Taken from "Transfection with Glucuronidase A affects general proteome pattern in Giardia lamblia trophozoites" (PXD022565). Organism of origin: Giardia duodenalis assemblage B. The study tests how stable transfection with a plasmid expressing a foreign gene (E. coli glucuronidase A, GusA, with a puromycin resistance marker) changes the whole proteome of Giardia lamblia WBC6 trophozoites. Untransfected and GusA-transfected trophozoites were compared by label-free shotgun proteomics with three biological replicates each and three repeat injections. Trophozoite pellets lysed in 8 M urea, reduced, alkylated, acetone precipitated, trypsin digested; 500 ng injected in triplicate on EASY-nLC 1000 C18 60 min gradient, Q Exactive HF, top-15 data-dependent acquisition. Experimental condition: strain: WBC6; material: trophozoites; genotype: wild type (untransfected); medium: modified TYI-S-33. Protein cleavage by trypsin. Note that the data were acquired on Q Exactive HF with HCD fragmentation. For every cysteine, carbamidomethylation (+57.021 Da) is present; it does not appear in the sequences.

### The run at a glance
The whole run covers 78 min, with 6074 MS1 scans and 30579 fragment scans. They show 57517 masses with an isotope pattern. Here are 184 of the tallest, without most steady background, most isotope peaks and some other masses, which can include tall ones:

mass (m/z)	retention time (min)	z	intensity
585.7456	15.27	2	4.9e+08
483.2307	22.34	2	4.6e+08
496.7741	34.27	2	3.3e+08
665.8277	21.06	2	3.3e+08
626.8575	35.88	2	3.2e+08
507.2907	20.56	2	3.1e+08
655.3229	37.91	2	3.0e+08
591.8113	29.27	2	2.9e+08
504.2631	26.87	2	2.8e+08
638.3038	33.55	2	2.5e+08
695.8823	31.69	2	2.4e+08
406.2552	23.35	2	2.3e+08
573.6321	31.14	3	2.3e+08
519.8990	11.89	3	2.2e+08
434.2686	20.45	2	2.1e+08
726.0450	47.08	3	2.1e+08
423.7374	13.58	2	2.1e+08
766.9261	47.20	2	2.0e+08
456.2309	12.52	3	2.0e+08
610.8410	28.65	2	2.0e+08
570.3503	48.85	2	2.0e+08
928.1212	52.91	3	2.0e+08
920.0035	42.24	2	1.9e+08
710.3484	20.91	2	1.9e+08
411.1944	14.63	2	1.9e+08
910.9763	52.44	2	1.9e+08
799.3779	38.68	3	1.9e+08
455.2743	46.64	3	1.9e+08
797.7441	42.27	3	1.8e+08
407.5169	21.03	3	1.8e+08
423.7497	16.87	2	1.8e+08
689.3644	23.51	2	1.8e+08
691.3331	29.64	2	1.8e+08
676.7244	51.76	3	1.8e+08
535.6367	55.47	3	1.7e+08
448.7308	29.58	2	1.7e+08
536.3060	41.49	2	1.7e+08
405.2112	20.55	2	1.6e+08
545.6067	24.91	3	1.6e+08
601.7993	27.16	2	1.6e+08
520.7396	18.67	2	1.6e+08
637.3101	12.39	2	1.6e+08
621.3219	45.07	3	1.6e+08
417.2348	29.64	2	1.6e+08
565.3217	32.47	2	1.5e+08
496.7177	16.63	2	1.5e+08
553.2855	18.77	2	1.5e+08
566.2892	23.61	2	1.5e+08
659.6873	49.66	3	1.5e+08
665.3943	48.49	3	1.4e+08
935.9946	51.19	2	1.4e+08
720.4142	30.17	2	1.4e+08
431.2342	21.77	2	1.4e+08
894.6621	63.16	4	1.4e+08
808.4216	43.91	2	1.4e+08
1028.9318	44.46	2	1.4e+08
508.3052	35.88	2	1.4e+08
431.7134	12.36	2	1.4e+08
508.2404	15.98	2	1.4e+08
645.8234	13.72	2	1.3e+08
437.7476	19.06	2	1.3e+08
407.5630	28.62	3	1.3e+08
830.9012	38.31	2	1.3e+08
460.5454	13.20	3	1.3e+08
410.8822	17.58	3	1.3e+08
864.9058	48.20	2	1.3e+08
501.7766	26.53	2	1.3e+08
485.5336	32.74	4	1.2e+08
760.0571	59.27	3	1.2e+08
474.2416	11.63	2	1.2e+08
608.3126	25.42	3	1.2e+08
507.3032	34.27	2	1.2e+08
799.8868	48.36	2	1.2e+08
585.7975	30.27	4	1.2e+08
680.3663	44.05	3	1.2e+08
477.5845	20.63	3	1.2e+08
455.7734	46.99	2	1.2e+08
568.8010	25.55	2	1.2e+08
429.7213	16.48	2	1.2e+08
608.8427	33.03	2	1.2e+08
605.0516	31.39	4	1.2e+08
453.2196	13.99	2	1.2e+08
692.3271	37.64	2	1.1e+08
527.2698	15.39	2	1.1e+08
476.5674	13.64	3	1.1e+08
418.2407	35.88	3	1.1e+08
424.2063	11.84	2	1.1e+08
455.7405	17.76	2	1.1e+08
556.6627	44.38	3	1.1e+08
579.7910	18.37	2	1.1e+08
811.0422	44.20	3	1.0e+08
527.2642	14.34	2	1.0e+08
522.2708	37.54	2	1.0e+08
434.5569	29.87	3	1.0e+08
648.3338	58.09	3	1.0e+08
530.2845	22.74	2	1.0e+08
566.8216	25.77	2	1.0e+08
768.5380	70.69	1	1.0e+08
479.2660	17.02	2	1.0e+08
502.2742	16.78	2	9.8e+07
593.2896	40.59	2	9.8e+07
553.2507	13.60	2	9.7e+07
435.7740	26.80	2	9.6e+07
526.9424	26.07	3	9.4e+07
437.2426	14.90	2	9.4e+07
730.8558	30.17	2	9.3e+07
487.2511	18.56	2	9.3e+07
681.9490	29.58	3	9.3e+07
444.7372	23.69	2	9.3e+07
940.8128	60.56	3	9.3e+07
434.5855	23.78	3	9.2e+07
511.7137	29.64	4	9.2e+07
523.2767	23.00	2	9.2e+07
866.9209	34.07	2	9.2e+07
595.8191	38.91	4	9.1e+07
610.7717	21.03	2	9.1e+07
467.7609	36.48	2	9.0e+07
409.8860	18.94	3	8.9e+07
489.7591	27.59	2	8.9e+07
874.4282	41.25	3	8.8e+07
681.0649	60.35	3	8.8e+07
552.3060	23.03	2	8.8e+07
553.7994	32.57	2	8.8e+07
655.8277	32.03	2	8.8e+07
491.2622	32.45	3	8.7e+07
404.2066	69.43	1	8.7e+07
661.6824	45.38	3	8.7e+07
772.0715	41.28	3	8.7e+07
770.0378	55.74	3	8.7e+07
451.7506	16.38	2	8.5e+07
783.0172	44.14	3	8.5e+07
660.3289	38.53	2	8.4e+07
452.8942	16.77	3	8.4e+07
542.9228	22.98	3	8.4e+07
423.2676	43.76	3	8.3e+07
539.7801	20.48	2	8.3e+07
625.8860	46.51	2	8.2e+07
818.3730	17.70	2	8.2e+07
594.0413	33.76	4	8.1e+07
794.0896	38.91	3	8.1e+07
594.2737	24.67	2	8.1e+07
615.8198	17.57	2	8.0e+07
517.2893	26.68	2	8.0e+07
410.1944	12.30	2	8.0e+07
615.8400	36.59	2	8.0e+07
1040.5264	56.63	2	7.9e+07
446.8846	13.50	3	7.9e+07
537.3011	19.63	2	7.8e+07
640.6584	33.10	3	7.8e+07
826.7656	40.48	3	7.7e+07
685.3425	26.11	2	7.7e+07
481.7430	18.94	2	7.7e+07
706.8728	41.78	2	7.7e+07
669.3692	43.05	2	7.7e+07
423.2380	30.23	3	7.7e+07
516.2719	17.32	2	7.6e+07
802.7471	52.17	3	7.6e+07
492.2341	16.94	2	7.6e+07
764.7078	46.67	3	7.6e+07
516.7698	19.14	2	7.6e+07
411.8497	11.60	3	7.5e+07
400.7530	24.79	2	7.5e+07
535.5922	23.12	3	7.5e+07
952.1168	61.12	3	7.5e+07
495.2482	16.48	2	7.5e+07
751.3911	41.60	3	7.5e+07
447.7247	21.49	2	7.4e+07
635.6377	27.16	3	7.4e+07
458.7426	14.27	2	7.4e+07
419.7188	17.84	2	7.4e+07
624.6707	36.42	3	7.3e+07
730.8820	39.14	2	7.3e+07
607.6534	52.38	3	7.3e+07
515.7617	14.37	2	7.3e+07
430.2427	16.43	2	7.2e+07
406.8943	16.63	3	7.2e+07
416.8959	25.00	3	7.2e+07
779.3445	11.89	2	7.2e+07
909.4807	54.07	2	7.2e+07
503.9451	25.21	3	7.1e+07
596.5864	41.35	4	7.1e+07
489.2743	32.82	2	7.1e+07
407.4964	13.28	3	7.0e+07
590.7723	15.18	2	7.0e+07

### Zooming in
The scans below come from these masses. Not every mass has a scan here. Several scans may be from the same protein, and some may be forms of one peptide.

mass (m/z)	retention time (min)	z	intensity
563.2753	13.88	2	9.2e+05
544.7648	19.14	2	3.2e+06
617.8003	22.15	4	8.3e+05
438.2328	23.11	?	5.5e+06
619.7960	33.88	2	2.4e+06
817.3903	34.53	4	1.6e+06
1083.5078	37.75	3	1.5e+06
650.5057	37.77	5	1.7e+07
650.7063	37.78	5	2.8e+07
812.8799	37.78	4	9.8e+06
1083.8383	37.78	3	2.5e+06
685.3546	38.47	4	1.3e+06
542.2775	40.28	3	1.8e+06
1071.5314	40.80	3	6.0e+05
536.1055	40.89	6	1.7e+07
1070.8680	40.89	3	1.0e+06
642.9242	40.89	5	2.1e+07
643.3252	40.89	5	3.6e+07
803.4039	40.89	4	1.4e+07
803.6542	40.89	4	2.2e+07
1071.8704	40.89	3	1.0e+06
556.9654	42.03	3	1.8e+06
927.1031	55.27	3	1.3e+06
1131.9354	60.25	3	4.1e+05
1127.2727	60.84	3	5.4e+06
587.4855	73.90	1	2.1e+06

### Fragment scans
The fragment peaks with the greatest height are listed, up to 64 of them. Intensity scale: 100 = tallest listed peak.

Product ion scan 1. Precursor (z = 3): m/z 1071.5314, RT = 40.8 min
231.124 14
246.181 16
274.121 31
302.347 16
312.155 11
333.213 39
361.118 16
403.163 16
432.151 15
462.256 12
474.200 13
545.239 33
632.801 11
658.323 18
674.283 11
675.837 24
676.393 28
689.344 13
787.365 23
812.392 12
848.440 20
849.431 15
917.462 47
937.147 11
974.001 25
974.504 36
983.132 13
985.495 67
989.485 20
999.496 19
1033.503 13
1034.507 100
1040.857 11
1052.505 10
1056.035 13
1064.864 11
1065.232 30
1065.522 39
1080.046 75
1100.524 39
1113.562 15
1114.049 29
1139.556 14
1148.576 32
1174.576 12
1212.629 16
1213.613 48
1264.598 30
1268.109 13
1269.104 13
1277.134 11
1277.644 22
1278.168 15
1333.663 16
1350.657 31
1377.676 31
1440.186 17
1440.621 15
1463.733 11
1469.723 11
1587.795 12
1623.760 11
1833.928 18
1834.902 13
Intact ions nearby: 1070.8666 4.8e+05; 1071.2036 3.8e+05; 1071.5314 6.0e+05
Fragment matches: 1034.507 [b9-H2O], 1080.046 [y19++], 985.495 [y9], 1213.613 [y11], 917.462 [y16++], 1100.524 [y10], 333.213 [y3], 974.504 [y17++ isotope], 545.239 [b5], 1148.576 [y20++], 274.121 [b2], 1377.676 [b12], 1350.657 [y12], 1264.598 [b11], 676.393 [y6], 974.001 [y17++], 675.837 [y12++], 787.365 [b7], 1277.644 [y22++ isotope], 848.440 [y8], 999.496 [b17++], 1833.928 [y16], 658.323 [b6], 246.181 [y2], 1212.629 [y21++], 361.118 [int. CEA], 1333.663 [y23++], 403.163 [b3], 1113.562 [b19++], 432.151 [int. CEAA], 1139.556 [y20-H2O++], 474.200 [b4], 689.344 [b12++], 1056.035 [b18++], 1268.109 [b22++], 462.256 [y4], 1587.795 [b14], 812.392 [y14++], 632.801 [b11++], 1064.864 [precursor-H2O+++], 1463.733 [y13], 1623.760 [y14], 1277.134 [y22++], 1052.505 [b9]
Ranking:
1. LCEAALEKHPDIPICIHLDHGDTLESVK via the M+2 peak (confidence 0.99)

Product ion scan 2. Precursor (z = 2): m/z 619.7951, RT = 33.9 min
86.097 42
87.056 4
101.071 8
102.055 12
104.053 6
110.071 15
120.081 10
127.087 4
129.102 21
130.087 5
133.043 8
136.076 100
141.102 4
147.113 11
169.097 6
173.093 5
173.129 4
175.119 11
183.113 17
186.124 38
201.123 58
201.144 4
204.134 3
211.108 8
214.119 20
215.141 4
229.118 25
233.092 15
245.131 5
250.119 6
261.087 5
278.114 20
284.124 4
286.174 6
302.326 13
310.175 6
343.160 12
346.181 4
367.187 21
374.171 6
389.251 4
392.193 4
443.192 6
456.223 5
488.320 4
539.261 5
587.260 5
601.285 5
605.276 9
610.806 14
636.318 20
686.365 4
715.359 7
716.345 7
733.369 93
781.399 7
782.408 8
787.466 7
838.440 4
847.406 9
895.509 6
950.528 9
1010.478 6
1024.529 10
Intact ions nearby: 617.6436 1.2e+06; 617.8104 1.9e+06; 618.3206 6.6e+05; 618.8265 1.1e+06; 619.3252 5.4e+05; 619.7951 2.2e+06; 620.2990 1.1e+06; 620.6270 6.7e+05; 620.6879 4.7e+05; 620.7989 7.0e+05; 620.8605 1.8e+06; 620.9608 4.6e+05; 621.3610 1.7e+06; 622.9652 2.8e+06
Fragment matches: 136.076 [imm(Y)], 733.369 [y6], 201.123 [a2], 229.118 [b2], 367.187 [y6++], 129.102 [y1-H2O], 636.318 [y5], 278.114 [int. YN], 102.055 [a1], 147.113 [y1], 120.081 [imm(F)], 847.406 [b7], 211.108 [b2-H2O], 716.345 [y6-NH3], 374.171 [b3-H2O], 1010.478 [y8], 104.053 [imm(M)], 250.119 [int. YN-CO], 456.223 [int. NPPF], 130.087 [y1-NH3], 587.260 [int. PPFNM], 539.261 [y4], 392.193 [y3], 87.056 [imm(N)]
Ranking:
1. EVYNPPFNMK (confidence 0.99)

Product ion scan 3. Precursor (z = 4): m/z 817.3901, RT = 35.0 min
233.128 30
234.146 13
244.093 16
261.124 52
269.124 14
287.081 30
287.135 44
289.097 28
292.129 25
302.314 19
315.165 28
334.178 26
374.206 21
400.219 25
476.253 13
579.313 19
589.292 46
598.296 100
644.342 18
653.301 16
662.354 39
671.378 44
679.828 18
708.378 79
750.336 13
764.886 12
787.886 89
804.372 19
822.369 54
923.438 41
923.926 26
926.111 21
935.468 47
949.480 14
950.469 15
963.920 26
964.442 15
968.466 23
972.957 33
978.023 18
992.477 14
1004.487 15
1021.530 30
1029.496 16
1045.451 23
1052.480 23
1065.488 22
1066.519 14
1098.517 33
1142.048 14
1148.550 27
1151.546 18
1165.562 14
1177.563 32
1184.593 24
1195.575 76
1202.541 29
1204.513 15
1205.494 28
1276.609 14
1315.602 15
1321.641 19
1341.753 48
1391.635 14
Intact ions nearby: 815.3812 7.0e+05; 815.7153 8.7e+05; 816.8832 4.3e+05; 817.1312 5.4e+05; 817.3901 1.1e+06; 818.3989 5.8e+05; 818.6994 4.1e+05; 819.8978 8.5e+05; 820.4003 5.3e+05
Fragment matches: 708.378 [y6], 287.135 [y2-NH3], 1021.530 [y9], 287.081 [b3-H2O], 963.920 [b18-NH3++], 400.219 [y3-NH3], 1184.593 [y10], 968.466 [y17++], 1321.641 [y11], 1004.487 [y9-NH3]
Ranking:
1. GSCQGPPIWM(+15.99)QAGEADNKHYAEIPGHIER via the M+2 peak (confidence 0.55)
2. another sequence or form (confidence 0.45)

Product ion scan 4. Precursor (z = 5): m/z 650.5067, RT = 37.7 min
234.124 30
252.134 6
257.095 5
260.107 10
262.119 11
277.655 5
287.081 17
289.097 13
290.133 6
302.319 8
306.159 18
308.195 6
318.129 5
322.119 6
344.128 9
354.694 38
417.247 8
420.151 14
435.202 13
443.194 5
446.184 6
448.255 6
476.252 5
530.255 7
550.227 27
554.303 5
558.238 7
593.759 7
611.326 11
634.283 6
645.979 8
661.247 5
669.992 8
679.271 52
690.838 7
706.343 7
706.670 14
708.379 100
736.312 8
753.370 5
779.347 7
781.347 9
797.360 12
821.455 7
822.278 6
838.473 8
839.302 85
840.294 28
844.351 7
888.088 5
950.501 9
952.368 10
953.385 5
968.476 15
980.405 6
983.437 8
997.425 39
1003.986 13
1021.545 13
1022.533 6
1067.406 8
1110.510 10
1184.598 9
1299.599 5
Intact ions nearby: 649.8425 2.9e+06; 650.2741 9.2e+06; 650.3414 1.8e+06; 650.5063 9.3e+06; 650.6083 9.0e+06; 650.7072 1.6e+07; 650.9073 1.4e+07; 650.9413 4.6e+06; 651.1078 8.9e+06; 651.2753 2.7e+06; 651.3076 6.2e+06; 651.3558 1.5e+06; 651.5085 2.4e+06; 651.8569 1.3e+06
Fragment matches: 708.379 [y6], 354.694 [y6++], 287.081 [b3-H2O], 968.476 [y17++], 1021.545 [y9], 1003.986 [y18++], 797.360 [b8], 611.326 [y5], 950.501 [y8], 1184.598 [y10], 645.979 [y17+++], 417.247 [y3], 983.437 [b9], 821.455 [y7], 779.347 [b8-H2O], 252.134 [int. GPP], 446.184 [int. WMQ], 308.195 [int. PPI], 277.655 [y4++], 554.303 [y4], 753.370 [int. PPIWMQ], 888.088 [y23+++]
Ranking:
1. GSCQGPPIWMQAGEADNKHYAEIPGHIER (confidence 0.90)
Probable second peptide in the scan: NFDKEFTDICEDEMR, 3+, precursor 650.27. Ions: 262.119 [b2], 306.159 [y2], 435.202 [y3], 550.227 [y4], 634.283 [b5], 679.271 [y5], 781.347 [b6], 839.302 [y6], 997.425 [b8], 1067.406 [y8], 1110.510 [b9]

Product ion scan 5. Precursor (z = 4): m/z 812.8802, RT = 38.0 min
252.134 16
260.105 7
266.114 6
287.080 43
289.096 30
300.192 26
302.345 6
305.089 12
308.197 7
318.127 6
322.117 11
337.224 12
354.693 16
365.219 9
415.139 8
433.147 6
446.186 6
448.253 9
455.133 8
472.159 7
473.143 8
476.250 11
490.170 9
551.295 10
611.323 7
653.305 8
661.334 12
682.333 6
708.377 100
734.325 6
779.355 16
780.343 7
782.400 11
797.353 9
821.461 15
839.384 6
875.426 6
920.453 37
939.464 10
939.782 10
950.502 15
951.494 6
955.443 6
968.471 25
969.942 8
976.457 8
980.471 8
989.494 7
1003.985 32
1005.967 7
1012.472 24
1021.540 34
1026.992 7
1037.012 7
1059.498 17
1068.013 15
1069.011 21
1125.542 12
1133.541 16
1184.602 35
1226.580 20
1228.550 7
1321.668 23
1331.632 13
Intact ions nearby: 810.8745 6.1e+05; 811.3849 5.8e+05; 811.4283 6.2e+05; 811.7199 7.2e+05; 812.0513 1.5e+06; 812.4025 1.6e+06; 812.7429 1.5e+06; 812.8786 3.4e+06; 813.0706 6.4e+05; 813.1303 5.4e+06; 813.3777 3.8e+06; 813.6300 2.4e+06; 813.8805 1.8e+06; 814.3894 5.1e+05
The same neutral mass as scan 4, in a different charge state and at about the same time. Shared peaks include that scan's y6, y6++, y7, y8, y9, y10, y17++ and y18++.
Fragment matches: 708.377 [y6], 287.080 [b3-H2O], 920.453 [y24+++], 1184.602 [y10], 1021.540 [y9], 1003.985 [y18++], 289.096 [int. CQ], 968.471 [y17++], 1321.668 [y11], 1226.580 [y21++], 1059.498 [y19-NH3++], 354.693 [y6++], 779.355 [b8-H2O], 252.134 [int. GPP], 1133.541 [y20++], 821.461 [y7], 950.502 [y8], 1068.013 [y19++], 1331.632 [y23++], 661.334 [y11++], 305.089 [b3], 782.400 [y13++], 939.464 [y25+++], 490.170 [b5], 365.219 [int. GPPI], 797.353 [b8], 473.143 [b5-NH3], 415.139 [b4-H2O], 260.105 [int. MQ], 611.323 [y5], 308.197 [int. PPI], 472.159 [b5-H2O], 780.343 [b8-NH3], 875.426 [y15++], 318.127 [int. WM], 446.186 [int. WMQ], 433.147 [b4]
Ranking:
1. GSCQGPPIWMQAGEADNKHYAEIPGHIER (confidence 0.99)

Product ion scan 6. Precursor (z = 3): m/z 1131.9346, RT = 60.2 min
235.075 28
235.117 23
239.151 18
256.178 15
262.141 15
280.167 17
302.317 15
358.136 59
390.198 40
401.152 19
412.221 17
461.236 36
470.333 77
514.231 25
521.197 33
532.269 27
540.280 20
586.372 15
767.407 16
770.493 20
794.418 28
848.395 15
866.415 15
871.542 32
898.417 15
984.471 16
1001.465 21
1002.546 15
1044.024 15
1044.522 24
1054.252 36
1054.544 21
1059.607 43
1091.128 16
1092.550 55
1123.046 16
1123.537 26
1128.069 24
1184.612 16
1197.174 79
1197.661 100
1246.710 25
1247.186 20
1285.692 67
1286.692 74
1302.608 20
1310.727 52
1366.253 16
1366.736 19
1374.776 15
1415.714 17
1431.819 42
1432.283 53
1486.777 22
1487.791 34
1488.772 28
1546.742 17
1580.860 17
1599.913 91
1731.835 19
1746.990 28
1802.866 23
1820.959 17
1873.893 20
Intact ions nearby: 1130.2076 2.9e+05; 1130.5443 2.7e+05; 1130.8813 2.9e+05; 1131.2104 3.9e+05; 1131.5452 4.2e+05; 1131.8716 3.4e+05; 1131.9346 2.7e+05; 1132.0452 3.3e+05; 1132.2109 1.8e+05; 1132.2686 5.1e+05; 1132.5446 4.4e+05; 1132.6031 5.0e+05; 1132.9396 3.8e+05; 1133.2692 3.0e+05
Fragment matches: 1599.913 [y14], 1197.174 [y21++], 470.333 [y4], 1310.727 [y24++], 1746.990 [y15], 235.075 [b2], 514.231 [b5-H2O], 1246.710 [y22++], 1001.465 [b10], 1873.893 [b18-H2O], 540.280 [int. PSINQ], 401.152 [b4-H2O], 412.221 [int. PSIN], 1091.128 [y19++], 1366.253 [y25-NH3++], 1374.776 [y12]
Ranking:
1. M(+15.99)SPSINQGAVPDLALHFPQSFTVTQLQPLIK (confidence 0.90)

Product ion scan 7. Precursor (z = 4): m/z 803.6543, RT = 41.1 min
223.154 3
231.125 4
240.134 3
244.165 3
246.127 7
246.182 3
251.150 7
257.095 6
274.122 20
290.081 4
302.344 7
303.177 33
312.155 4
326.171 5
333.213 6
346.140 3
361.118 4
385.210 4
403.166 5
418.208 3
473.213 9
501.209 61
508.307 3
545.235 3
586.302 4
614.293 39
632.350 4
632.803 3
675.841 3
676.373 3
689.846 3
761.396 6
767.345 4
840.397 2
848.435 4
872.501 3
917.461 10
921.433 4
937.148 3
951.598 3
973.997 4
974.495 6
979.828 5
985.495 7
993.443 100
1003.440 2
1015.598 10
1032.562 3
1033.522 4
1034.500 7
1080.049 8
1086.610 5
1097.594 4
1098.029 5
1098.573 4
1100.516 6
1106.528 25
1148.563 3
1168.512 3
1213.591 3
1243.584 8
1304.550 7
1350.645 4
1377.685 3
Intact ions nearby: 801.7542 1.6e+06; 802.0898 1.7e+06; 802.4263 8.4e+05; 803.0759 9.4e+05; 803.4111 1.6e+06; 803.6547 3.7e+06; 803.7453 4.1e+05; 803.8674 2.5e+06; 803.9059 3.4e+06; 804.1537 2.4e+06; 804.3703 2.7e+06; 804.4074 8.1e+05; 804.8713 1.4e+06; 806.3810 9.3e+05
Fragment matches: 274.122 [b2], 917.461 [y16++], 1080.049 [y19++], 1034.500 [b9-H2O], 985.495 [y9], 246.127 [a2], 1100.516 [y10], 333.213 [y3], 974.495 [y17++ isotope], 979.828 [y26+++], 403.166 [b3], 326.171 [int. PDI], 848.435 [y8], 361.118 [int. CEA], 973.997 [y17++], 1350.645 [y12], 385.210 [int. EAAL], 675.841 [y12++], 1213.591 [y11], 246.182 [y2], 632.803 [b11++], 1377.685 [b12], 1148.563 [y20++], 545.235 [b5]
Ranking:
1. LCEAALEKHPDIPICIHLDHGDTLESVK via the M+1 peak (confidence 0.99)

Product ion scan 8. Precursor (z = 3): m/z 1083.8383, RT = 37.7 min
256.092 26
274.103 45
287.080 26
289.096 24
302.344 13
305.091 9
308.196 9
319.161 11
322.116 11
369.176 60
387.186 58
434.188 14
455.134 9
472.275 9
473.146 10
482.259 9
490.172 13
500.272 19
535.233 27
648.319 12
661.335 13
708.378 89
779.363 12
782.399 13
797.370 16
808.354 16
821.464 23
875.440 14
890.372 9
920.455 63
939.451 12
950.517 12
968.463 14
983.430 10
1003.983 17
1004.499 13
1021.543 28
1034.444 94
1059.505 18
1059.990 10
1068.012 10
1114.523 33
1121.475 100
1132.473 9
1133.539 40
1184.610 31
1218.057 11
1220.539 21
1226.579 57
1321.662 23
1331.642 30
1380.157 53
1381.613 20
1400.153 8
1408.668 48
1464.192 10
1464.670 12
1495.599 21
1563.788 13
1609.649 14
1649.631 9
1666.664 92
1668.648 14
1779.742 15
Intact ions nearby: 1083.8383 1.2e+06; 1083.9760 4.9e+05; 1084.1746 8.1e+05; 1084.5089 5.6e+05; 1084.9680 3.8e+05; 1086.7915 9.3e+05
Fragment matches: 708.378 [y6], 1226.579 [y21++], 1380.157 [y24++], 1408.668 [y25++], 1133.539 [y20++], 1184.610 [y10], 1331.642 [y23++], 1021.543 [y9], 287.080 [b3-H2O], 289.096 [int. CQ], 1321.662 [y11], 821.464 [y7], 1059.505 [y19-NH3++], 1003.983 [y18++], 797.370 [b8], 968.463 [y17++], 1668.648 [b16-NH3], 875.440 [y15++], 490.172 [b5], 1004.499 [y9-NH3], 782.399 [y13++], 661.335 [y11++], 1563.788 [y13], 1464.670 [b27-NH3++], 779.363 [b8-H2O], 950.517 [y8], 1218.057 [y21-NH3++], 1068.012 [y19++], 983.430 [b9], 1464.192 [b27-H2O++], 473.146 [b5-NH3], 305.091 [b3], 308.196 [int. PPI], 1400.153 [y25-NH3++]
Ranking:
1. GSCQGPPIWMQAGEADNKHYAEIPGHIER via the M+1 peak (confidence 0.99)

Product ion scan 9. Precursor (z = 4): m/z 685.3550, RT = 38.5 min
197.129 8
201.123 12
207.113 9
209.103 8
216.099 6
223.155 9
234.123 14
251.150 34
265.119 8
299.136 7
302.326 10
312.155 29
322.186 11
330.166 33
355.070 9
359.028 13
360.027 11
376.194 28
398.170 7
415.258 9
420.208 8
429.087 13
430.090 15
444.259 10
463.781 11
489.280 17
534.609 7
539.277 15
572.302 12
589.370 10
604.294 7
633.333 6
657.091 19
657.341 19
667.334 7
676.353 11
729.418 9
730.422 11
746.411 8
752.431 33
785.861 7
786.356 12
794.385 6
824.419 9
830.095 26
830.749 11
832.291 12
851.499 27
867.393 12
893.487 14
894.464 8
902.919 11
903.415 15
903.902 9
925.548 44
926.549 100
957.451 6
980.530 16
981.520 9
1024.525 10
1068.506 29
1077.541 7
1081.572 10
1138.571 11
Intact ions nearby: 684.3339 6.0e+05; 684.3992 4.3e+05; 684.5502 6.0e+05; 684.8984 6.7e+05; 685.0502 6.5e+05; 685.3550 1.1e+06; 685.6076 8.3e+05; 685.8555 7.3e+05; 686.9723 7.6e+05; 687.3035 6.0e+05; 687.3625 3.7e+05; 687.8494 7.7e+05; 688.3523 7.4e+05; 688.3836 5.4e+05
Fragment matches: 251.150 [b2], 830.095 [y21+++], 893.487 [y7], 572.302 [b15+++], 322.186 [b3], 1138.571 [y9], 1024.525 [y8], 223.155 [a2], 746.411 [y6], 633.333 [y5]
Ranking:
1. IHALEKDKEALNTHNMFLQNMIK (confidence 0.90)

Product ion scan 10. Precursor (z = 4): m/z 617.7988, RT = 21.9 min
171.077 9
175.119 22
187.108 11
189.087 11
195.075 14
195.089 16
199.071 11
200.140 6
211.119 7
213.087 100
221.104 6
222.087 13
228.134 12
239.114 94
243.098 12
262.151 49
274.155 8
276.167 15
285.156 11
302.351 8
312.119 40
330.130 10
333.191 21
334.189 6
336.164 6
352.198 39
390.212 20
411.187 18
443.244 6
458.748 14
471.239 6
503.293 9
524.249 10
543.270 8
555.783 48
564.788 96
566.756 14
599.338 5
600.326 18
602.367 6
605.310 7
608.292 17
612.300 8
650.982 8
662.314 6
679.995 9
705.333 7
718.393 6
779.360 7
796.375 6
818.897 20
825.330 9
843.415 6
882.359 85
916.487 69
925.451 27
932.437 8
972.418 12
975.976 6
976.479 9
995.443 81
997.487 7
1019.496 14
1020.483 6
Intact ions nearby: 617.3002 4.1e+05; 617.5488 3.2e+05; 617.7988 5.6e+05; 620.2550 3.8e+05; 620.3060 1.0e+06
Fragment matches: no ion series assigned
Ranking: unknown

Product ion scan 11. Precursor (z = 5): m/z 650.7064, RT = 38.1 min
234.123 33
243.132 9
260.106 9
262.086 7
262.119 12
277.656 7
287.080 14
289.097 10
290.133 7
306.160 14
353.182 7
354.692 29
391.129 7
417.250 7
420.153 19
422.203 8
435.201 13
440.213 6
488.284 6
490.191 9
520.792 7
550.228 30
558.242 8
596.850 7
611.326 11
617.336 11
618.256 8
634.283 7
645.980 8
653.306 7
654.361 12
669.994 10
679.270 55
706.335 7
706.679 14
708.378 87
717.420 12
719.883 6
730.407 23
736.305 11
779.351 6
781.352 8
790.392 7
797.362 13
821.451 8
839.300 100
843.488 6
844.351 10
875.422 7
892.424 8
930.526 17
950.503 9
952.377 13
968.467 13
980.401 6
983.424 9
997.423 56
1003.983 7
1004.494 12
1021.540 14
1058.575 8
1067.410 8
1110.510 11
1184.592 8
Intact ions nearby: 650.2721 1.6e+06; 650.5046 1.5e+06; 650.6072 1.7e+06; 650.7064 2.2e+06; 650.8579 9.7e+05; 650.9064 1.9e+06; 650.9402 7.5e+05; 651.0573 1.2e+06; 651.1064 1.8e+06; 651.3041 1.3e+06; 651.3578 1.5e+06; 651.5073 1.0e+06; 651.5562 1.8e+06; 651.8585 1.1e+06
Fragment matches: 708.378 [y6], 354.692 [y6++], 1021.540 [y9], 287.080 [b3-H2O], 797.362 [b8], 968.467 [y17++], 611.326 [y5], 983.424 [b9], 950.503 [y8], 821.451 [y7], 1184.592 [y10], 645.980 [y17+++], 417.250 [y3], 1003.983 [y18++], 875.422 [y15++], 277.656 [y4++], 779.351 [b8-H2O]
Ranking:
1. GSCQGPPIWMQAGEADNKHYAEIPGHIER via the M+1 peak (confidence 0.90)

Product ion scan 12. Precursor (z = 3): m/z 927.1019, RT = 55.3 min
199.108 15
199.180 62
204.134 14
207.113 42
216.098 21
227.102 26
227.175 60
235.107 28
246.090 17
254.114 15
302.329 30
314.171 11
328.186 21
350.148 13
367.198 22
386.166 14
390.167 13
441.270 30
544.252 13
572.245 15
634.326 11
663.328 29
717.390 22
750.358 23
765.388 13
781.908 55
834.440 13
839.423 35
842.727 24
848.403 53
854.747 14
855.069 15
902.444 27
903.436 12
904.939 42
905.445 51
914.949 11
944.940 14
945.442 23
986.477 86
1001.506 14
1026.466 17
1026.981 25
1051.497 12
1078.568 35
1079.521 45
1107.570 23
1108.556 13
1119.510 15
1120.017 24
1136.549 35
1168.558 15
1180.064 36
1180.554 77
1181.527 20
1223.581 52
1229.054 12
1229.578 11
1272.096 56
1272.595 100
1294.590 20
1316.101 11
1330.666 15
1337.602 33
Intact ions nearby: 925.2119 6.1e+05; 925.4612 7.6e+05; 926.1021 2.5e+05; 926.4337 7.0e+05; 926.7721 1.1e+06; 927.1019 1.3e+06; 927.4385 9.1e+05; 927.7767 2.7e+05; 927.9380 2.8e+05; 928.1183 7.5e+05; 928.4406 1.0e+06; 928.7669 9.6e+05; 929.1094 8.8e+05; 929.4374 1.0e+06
Fragment matches: 1272.595 [y21++ isotope], 986.477 [y16++], 1272.096 [y21++], 781.908 [y13++], 848.403 [y21+++], 1223.581 [y20++], 905.445 [y15++ isotope], 1079.521 [y17++], 207.113 [a2], 904.939 [y15++], 1180.064 [y19++], 1136.549 [y18++], 839.423 [y14++], 663.328 [y5], 235.107 [b2], 1107.570 [y9], 750.358 [y6], 717.390 [y12++], 572.245 [int. PSSNW], 386.166 [int. PSSN]
Ranking:
1. FSPSSNWYMDEGRLPFLSPMPYR via the M+2 peak (confidence 0.99)

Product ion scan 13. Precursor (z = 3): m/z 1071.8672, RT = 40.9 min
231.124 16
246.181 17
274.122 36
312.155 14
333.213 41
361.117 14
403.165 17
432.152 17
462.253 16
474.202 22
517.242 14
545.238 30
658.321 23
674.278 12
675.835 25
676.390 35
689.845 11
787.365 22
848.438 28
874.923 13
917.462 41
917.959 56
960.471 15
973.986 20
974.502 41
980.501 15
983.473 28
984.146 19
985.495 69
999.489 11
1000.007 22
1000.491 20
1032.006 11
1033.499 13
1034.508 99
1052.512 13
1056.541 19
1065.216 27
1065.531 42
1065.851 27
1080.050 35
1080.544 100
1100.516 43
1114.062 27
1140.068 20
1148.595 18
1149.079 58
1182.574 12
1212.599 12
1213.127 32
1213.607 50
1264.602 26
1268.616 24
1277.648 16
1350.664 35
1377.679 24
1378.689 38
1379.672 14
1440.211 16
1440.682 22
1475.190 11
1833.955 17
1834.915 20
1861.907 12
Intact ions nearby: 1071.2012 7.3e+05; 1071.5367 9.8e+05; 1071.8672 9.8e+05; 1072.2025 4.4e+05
Fragment matches: 1080.544 [y19++ isotope], 1034.508 [b9-H2O], 985.495 [y9], 917.959 [y16++ isotope], 1213.607 [y11], 1100.516 [y10], 333.213 [y3], 917.462 [y16++], 1378.689 [b12 isotope], 274.122 [b2], 1080.050 [y19++], 676.390 [y6], 1350.664 [y12], 545.238 [b5], 848.438 [y8], 1264.602 [b11], 675.835 [y12++], 1268.616 [y22-NH3++], 1377.679 [b12], 658.321 [b6], 787.365 [b7], 474.202 [b4], 1140.068 [y20-NH3++], 432.152 [int. CEAA], 403.165 [b3], 246.181 [y2], 462.253 [y4], 517.242 [a5], 361.117 [int. CEA], 1052.512 [b9], 999.489 [b17++]
Ranking:
1. LCEAALEKHPDIPICIHLDHGDTLESVK via the M+3 peak (confidence 0.99)

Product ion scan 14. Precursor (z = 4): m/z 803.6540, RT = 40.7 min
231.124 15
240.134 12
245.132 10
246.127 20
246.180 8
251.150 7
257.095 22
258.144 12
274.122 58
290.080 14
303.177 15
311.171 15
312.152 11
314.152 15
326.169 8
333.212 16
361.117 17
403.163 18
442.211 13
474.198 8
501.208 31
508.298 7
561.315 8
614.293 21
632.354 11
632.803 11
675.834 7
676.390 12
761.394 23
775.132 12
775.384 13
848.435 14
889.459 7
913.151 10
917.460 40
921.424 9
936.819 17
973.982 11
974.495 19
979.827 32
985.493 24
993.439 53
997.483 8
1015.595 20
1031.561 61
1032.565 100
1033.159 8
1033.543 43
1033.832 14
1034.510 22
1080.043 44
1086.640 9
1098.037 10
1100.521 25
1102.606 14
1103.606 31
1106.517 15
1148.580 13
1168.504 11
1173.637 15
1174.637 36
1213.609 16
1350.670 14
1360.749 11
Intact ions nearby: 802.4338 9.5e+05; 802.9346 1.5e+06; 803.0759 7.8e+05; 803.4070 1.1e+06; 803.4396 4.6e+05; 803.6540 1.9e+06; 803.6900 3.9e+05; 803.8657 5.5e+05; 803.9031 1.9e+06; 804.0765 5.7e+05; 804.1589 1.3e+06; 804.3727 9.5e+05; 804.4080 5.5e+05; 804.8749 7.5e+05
Fragment matches: 274.122 [b2], 1080.043 [y19++], 917.460 [y16++], 979.827 [y26+++], 1100.521 [y10], 985.493 [y9], 1034.510 [b9-H2O], 246.127 [a2], 403.163 [b3], 936.819 [y25+++], 361.117 [int. CEA], 1213.609 [y11], 333.212 [y3], 1350.670 [y12], 848.435 [y8], 1148.580 [y20++], 775.384 [y27++++ isotope], 676.390 [y6], 775.132 [y27++++], 632.803 [b11++], 913.151 [y24+++], 1033.159 [y27+++], 246.180 [y2], 474.198 [b4], 326.169 [int. PDI], 889.459 [y23+++], 675.834 [y12++]
Ranking:
1. LCEAALEKHPDIPICIHLDHGDTLESVK via the M+1 peak (confidence 0.99)

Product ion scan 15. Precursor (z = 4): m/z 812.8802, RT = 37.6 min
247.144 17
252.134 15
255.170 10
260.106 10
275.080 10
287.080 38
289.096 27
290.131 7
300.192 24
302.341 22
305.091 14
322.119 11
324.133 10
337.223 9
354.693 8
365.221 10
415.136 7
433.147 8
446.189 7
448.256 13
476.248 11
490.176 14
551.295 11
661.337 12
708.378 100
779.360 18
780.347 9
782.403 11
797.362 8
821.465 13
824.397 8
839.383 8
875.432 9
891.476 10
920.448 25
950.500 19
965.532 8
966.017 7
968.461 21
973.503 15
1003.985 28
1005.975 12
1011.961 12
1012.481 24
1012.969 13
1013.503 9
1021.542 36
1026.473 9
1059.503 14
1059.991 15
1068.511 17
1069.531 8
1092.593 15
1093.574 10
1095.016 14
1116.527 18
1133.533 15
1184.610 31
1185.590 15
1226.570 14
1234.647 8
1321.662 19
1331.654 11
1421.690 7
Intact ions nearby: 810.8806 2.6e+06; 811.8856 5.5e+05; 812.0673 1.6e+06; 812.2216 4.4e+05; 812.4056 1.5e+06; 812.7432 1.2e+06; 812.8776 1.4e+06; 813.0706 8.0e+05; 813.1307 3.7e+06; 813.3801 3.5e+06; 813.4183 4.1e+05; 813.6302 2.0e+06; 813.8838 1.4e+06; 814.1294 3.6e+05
Same precursor as scan 5 and at about the same time. The peaks in common include that scan's y13++, y15++, y17++, y18++, y20++, y21++, y23++ and y24+++.
Fragment matches: 708.378 [y6], 287.080 [b3-H2O], 1021.542 [y9], 1184.610 [y10], 1003.985 [y18++], 289.096 [int. CQ], 920.448 [y24+++], 968.461 [y17++], 950.500 [y8], 1321.662 [y11], 779.360 [b8-H2O], 1133.533 [y20++], 252.134 [int. GPP], 490.176 [b5], 305.091 [b3], 1059.503 [y19-NH3++], 1226.570 [y21++], 821.465 [y7], 661.337 [y11++], 782.403 [y13++], 1331.654 [y23++], 365.221 [int. GPPI], 260.106 [int. MQ], 875.432 [y15++], 780.347 [b8-NH3], 797.362 [b8], 433.147 [b4], 354.693 [y6++], 415.136 [b4-H2O]
Ranking:
1. GSCQGPPIWMQAGEADNKHYAEIPGHIER (confidence 0.99)

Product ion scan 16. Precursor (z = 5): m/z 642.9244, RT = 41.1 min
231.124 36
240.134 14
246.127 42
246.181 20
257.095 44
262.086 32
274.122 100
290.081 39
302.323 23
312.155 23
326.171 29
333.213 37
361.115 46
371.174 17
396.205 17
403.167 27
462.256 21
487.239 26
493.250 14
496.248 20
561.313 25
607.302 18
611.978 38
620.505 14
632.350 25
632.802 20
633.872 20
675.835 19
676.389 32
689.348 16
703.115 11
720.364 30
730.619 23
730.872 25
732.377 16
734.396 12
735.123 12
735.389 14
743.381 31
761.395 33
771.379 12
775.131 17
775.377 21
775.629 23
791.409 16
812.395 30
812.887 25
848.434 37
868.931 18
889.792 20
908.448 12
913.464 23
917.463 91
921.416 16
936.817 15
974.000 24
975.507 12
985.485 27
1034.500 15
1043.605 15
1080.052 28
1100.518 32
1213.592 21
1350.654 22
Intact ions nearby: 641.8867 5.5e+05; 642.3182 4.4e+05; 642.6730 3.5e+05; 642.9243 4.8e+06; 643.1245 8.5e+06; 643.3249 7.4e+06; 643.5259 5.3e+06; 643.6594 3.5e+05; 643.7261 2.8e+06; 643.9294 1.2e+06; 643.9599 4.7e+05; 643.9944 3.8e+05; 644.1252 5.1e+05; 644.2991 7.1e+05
Fragment matches: 274.122 [b2], 917.463 [y16++], 361.115 [int. CEA], 246.127 [a2], 290.081 [int. CE], 611.978 [y16+++], 333.213 [y3], 848.434 [y8], 676.389 [y6], 262.086 [int. CE-CO], 1100.518 [y10], 812.395 [y14++], 720.364 [y19+++], 326.171 [int. PDI], 1080.052 [y19++], 403.167 [b3], 985.485 [y9], 974.000 [y17++], 1350.654 [y12], 462.256 [y4], 1213.592 [y11], 632.802 [b11++], 246.181 [y2], 675.835 [y12++], 868.931 [y15++], 607.302 [y11++], 396.205 [y7++], 371.174 [int. PIC], 689.348 [b12++], 791.409 [y7], 732.377 [y13++], 1034.500 [b9-H2O], 936.817 [y25+++], 493.250 [y9++], 908.448 [y16-H2O++], 734.396 [int. PICIHL]
Ranking:
1. LCEAALEKHPDIPICIHLDHGDTLESVK (confidence 0.99)

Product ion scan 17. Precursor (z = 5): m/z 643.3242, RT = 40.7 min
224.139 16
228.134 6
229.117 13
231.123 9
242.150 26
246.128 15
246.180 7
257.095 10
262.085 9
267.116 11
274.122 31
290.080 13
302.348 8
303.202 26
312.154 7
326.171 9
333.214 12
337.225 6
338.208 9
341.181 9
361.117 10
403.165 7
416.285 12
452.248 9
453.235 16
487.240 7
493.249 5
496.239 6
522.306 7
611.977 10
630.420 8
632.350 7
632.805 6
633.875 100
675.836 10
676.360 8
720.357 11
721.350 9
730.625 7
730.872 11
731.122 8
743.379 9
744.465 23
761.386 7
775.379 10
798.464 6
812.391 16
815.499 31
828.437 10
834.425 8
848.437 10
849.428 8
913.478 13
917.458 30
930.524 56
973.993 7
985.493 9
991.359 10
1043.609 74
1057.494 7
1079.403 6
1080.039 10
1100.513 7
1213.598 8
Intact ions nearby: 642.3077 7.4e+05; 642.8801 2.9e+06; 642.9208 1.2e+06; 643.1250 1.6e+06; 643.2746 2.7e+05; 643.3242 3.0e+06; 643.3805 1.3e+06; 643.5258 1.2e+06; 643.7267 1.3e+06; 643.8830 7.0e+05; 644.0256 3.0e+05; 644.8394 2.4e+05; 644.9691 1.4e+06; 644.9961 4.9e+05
Fragment matches: 274.122 [b2], 917.458 [y16++], 812.391 [y14++], 246.128 [a2], 333.214 [y3], 720.357 [y19+++], 848.437 [y8], 1080.039 [y19++], 361.117 [int. CEA], 675.836 [y12++], 611.977 [y16+++], 985.493 [y9], 326.171 [int. PDI], 1213.598 [y11], 403.165 [b3], 1100.513 [y10], 973.993 [y17++], 246.180 [y2], 632.805 [b11++], 493.249 [y9++]
Ranking:
1. LCEAALEKHPDIPICIHLDHGDTLESVK via the M+2 peak (confidence 0.90)

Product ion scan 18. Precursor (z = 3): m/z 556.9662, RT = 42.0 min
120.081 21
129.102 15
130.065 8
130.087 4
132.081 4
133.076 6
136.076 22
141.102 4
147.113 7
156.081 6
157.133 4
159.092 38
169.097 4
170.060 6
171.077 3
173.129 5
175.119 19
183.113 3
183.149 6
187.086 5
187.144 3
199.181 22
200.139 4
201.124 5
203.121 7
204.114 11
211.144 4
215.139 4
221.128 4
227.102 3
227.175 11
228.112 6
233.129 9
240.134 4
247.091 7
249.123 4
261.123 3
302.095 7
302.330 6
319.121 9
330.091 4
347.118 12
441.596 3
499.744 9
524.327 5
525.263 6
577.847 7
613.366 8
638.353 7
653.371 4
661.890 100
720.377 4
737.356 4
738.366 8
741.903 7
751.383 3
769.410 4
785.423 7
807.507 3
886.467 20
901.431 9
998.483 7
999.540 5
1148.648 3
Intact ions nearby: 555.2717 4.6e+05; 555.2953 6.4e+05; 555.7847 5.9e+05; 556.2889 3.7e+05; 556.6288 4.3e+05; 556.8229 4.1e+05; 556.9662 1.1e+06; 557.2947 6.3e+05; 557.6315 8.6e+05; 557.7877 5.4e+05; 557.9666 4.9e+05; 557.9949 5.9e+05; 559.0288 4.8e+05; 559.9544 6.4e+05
Fragment matches: 661.890 [y12++], 159.092 [imm(W)], 175.119 [y1], 347.118 [b2], 319.121 [a2], 613.366 [y11++], 741.903 [y13++], 577.847 [y10++], 653.371 [y12-NH3++], 240.134 [int. PAA], 441.596 [y12+++]
Ranking:
1. WCPAACVVLRPLAR (confidence 0.90)

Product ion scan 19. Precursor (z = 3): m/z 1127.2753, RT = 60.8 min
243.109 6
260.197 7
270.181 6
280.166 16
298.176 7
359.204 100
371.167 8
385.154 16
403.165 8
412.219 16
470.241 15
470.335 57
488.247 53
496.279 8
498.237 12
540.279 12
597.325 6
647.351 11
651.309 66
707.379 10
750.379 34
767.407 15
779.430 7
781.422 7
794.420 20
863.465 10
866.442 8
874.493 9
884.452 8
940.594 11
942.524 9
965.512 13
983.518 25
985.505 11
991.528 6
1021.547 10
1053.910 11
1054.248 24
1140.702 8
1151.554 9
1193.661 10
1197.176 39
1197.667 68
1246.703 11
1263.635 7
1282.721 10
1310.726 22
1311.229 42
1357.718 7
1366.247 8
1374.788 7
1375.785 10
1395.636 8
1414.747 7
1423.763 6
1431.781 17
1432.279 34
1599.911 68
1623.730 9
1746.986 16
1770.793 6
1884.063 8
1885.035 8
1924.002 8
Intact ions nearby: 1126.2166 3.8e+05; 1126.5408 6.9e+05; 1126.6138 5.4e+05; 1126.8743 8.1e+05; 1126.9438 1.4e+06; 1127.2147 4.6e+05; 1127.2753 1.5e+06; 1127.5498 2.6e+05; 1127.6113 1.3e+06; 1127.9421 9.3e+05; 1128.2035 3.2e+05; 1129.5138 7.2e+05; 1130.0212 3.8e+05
Fragment matches: 1599.911 [y14], 1197.667 [y21++ isotope], 470.335 [y4], 1311.229 [y24++ isotope], 1197.176 [y21++], 1432.279 [y26++ isotope], 1054.248 [y29+++ isotope], 1310.726 [y24++], 1431.781 [y26++], 1746.986 [y15], 412.219 [int. PSIN], 280.166 [int. PSI-H2O], 385.154 [b4-H2O], 540.279 [int. PSINQ], 498.237 [b5-H2O], 940.594 [y8], 647.351 [int. PDLALH], 1246.703 [y22++], 1053.910 [y29+++], 1375.785 [y12 isotope], 942.524 [y16++], 371.167 [int. NQGA], 1884.063 [y16], 1140.702 [y10], 1366.247 [y25-NH3++], 403.165 [b4], 1374.788 [y12], 298.176 [int. PSI], 260.197 [y2]
Ranking:
1. MSPSINQGAVPDLALHFPQSFTVTQLQPLIK via the M+2 peak (confidence 0.85)
2. another sequence or form (confidence 0.15)

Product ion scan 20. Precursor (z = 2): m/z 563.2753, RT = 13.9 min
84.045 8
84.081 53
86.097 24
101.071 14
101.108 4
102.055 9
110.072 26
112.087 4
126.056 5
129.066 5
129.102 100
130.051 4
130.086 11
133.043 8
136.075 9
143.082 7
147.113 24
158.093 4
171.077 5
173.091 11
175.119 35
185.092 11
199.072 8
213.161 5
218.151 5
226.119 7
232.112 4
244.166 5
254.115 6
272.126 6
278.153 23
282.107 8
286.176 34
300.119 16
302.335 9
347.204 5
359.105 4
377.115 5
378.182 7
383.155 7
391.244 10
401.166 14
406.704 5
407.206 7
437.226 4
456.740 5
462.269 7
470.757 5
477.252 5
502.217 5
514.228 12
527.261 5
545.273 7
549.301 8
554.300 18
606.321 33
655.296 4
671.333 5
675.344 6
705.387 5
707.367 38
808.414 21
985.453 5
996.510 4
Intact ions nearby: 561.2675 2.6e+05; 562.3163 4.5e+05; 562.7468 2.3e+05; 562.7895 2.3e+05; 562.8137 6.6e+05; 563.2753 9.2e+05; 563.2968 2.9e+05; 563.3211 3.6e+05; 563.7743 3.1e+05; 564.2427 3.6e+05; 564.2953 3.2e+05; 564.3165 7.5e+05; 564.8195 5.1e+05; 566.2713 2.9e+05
Fragment matches: 707.367 [y7], 175.119 [y1], 606.321 [y6], 808.414 [y8], 300.119 [b3-H2O], 401.166 [b4-H2O], 102.055 [a1], 549.301 [y5], 199.072 [b2-H2O], 462.269 [y4], 502.217 [b5-H2O], 158.093 [y1-NH3], 996.510 [y10], 112.087 [imm(R-NH3)], 130.051 [b1]
Ranking:
1. (+42.01)-SSTTTGSSTVR (confidence 0.99)

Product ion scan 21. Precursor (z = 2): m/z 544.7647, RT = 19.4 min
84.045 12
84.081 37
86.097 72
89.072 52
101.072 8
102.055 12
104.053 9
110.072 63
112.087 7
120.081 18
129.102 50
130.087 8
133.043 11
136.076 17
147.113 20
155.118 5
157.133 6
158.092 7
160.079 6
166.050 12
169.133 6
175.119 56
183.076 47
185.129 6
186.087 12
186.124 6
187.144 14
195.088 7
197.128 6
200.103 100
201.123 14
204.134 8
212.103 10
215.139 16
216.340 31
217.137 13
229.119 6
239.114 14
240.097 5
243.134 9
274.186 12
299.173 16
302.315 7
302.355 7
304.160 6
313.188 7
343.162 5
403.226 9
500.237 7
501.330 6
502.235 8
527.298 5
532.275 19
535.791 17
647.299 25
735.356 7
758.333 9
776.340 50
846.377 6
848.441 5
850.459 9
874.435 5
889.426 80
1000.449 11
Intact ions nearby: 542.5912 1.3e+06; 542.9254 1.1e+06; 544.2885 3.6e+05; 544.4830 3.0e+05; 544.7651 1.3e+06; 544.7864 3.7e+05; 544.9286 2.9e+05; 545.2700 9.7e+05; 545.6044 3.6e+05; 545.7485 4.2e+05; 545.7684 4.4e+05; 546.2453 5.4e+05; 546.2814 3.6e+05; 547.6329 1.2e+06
Fragment matches: 200.103 [b2], 889.426 [y7], 86.097 [imm(L/I)], 175.119 [y1], 776.340 [y6], 183.076 [b2-NH3], 647.299 [y5], 532.275 [y4], 215.139 [int. IE-CO], 201.123 [int. EV-CO], 84.045 [imm(E-H2O)], 102.055 [imm(E)], 1000.449 [y8-NH3], 403.226 [y3], 243.134 [int. IE], 758.333 [y6-H2O], 101.072 [imm(Q)], 158.092 [y1-NH3], 112.087 [imm(R-NH3)], 313.188 [b3], 500.237 [y8-H2O++], 229.119 [int. EV], 304.160 [y2]
Ranking:
1. AQIEDEVER (confidence 0.99)

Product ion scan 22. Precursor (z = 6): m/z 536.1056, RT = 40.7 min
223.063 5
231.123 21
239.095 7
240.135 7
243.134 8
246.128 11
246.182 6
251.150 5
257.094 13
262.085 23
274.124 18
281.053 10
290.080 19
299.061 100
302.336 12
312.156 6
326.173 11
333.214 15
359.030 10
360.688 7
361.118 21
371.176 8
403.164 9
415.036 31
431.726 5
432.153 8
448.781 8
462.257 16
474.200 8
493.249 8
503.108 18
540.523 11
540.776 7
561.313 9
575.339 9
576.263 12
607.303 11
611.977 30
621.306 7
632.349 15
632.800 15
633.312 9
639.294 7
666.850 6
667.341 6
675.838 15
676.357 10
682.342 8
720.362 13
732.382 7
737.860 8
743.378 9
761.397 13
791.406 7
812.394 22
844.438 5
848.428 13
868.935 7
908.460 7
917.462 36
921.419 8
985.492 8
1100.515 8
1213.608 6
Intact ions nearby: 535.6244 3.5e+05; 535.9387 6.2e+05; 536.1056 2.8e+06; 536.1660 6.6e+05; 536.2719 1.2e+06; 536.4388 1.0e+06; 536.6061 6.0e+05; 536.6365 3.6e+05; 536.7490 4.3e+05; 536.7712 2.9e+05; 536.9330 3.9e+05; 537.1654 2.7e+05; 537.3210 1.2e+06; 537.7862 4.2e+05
Fragment matches: 917.462 [y16++], 611.977 [y16+++], 812.394 [y14++], 361.118 [int. CEA], 274.124 [b2], 462.257 [y4], 675.838 [y12++], 632.800 [b11++], 333.214 [y3], 848.428 [y8], 720.362 [y19+++], 326.173 [int. PDI], 246.128 [a2], 607.303 [y11++], 403.164 [b3], 575.339 [y5], 371.176 [int. PIC], 432.153 [int. CEAA], 985.492 [y9], 474.200 [b4], 493.249 [y9++], 737.860 [b13++], 1100.515 [y10], 908.460 [y16-H2O++], 732.382 [y13++], 791.406 [y7], 868.935 [y15++], 246.182 [y2], 1213.608 [y11]
Ranking:
1. LCEAALEKHPDIPICIHLDHGDTLESVK via the M+1 peak (confidence 0.99)

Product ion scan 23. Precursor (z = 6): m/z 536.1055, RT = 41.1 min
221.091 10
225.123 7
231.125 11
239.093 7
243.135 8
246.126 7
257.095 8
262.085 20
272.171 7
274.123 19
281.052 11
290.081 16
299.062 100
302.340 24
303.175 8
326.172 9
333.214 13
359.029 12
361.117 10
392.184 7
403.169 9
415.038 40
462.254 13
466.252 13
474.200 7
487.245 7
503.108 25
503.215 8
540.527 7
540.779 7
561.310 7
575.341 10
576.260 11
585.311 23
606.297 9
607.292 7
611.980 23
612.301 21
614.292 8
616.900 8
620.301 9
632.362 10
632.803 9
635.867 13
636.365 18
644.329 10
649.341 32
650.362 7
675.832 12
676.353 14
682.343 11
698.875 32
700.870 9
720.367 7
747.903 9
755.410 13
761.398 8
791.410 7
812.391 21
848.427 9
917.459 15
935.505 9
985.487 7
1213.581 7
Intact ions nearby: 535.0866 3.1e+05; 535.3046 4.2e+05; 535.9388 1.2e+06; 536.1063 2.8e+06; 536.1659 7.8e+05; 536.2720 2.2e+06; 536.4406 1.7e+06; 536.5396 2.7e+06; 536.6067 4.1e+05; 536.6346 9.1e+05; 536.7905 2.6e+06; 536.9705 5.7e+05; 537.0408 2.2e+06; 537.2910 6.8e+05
Fragment matches: 611.980 [y16+++], 812.391 [y14++], 274.123 [b2], 917.459 [y16++], 333.214 [y3], 462.254 [y4], 675.832 [y12++], 361.117 [int. CEA], 575.341 [y5], 326.172 [int. PDI], 848.427 [y8], 632.803 [b11++], 403.169 [b3], 720.367 [y19+++], 474.200 [b4], 246.126 [a2], 985.487 [y9], 791.410 [y7]
Ranking:
1. LCEAALEKHPDIPICIHLDHGDTLESVK via the M+1 peak (confidence 0.99)

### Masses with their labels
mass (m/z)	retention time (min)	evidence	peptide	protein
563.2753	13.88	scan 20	(+42.01)-SSTTTGSSTVR	-
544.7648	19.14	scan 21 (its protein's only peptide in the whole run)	AQIEDEVER	Prefoldin subunit family protein (A0A132NR92) (rests on one peptide)
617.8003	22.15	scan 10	unlabelled	-
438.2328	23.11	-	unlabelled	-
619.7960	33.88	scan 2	EVYNPPFNMK	-
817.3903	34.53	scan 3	GSCQGPPIWM(+15.99)QAGEADNKHYAEIPGHIER via the M+2 peak (uncertain)	-
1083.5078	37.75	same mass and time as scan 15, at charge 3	GSCQGPPIWMQAGEADNKHYAEIPGHIER	-
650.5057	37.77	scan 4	GSCQGPPIWMQAGEADNKHYAEIPGHIER	-
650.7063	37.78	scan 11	GSCQGPPIWMQAGEADNKHYAEIPGHIER via the M+1 peak	-
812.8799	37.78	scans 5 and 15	GSCQGPPIWMQAGEADNKHYAEIPGHIER	-
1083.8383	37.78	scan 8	GSCQGPPIWMQAGEADNKHYAEIPGHIER via the M+1 peak	-
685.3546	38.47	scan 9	IHALEKDKEALNTHNMFLQNMIK	-
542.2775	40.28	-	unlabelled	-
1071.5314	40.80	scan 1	LCEAALEKHPDIPICIHLDHGDTLESVK via the M+2 peak	-
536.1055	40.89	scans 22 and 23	LCEAALEKHPDIPICIHLDHGDTLESVK via the M+1 peak	-
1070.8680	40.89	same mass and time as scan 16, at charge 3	LCEAALEKHPDIPICIHLDHGDTLESVK	-
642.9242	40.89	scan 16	LCEAALEKHPDIPICIHLDHGDTLESVK	-
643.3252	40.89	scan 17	LCEAALEKHPDIPICIHLDHGDTLESVK via the M+2 peak	-
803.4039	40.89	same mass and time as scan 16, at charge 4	LCEAALEKHPDIPICIHLDHGDTLESVK	-
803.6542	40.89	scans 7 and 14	LCEAALEKHPDIPICIHLDHGDTLESVK via the M+1 peak	-
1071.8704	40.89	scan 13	LCEAALEKHPDIPICIHLDHGDTLESVK via the M+3 peak	-
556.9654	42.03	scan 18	WCPAACVVLRPLAR	-
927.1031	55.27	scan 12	FSPSSNWYMDEGRLPFLSPMPYR via the M+2 peak	-
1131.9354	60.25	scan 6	M(+15.99)SPSINQGAVPDLALHFPQSFTVTQLQPLIK	-
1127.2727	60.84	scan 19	MSPSINQGAVPDLALHFPQSFTVTQLQPLIK via the M+2 peak	-
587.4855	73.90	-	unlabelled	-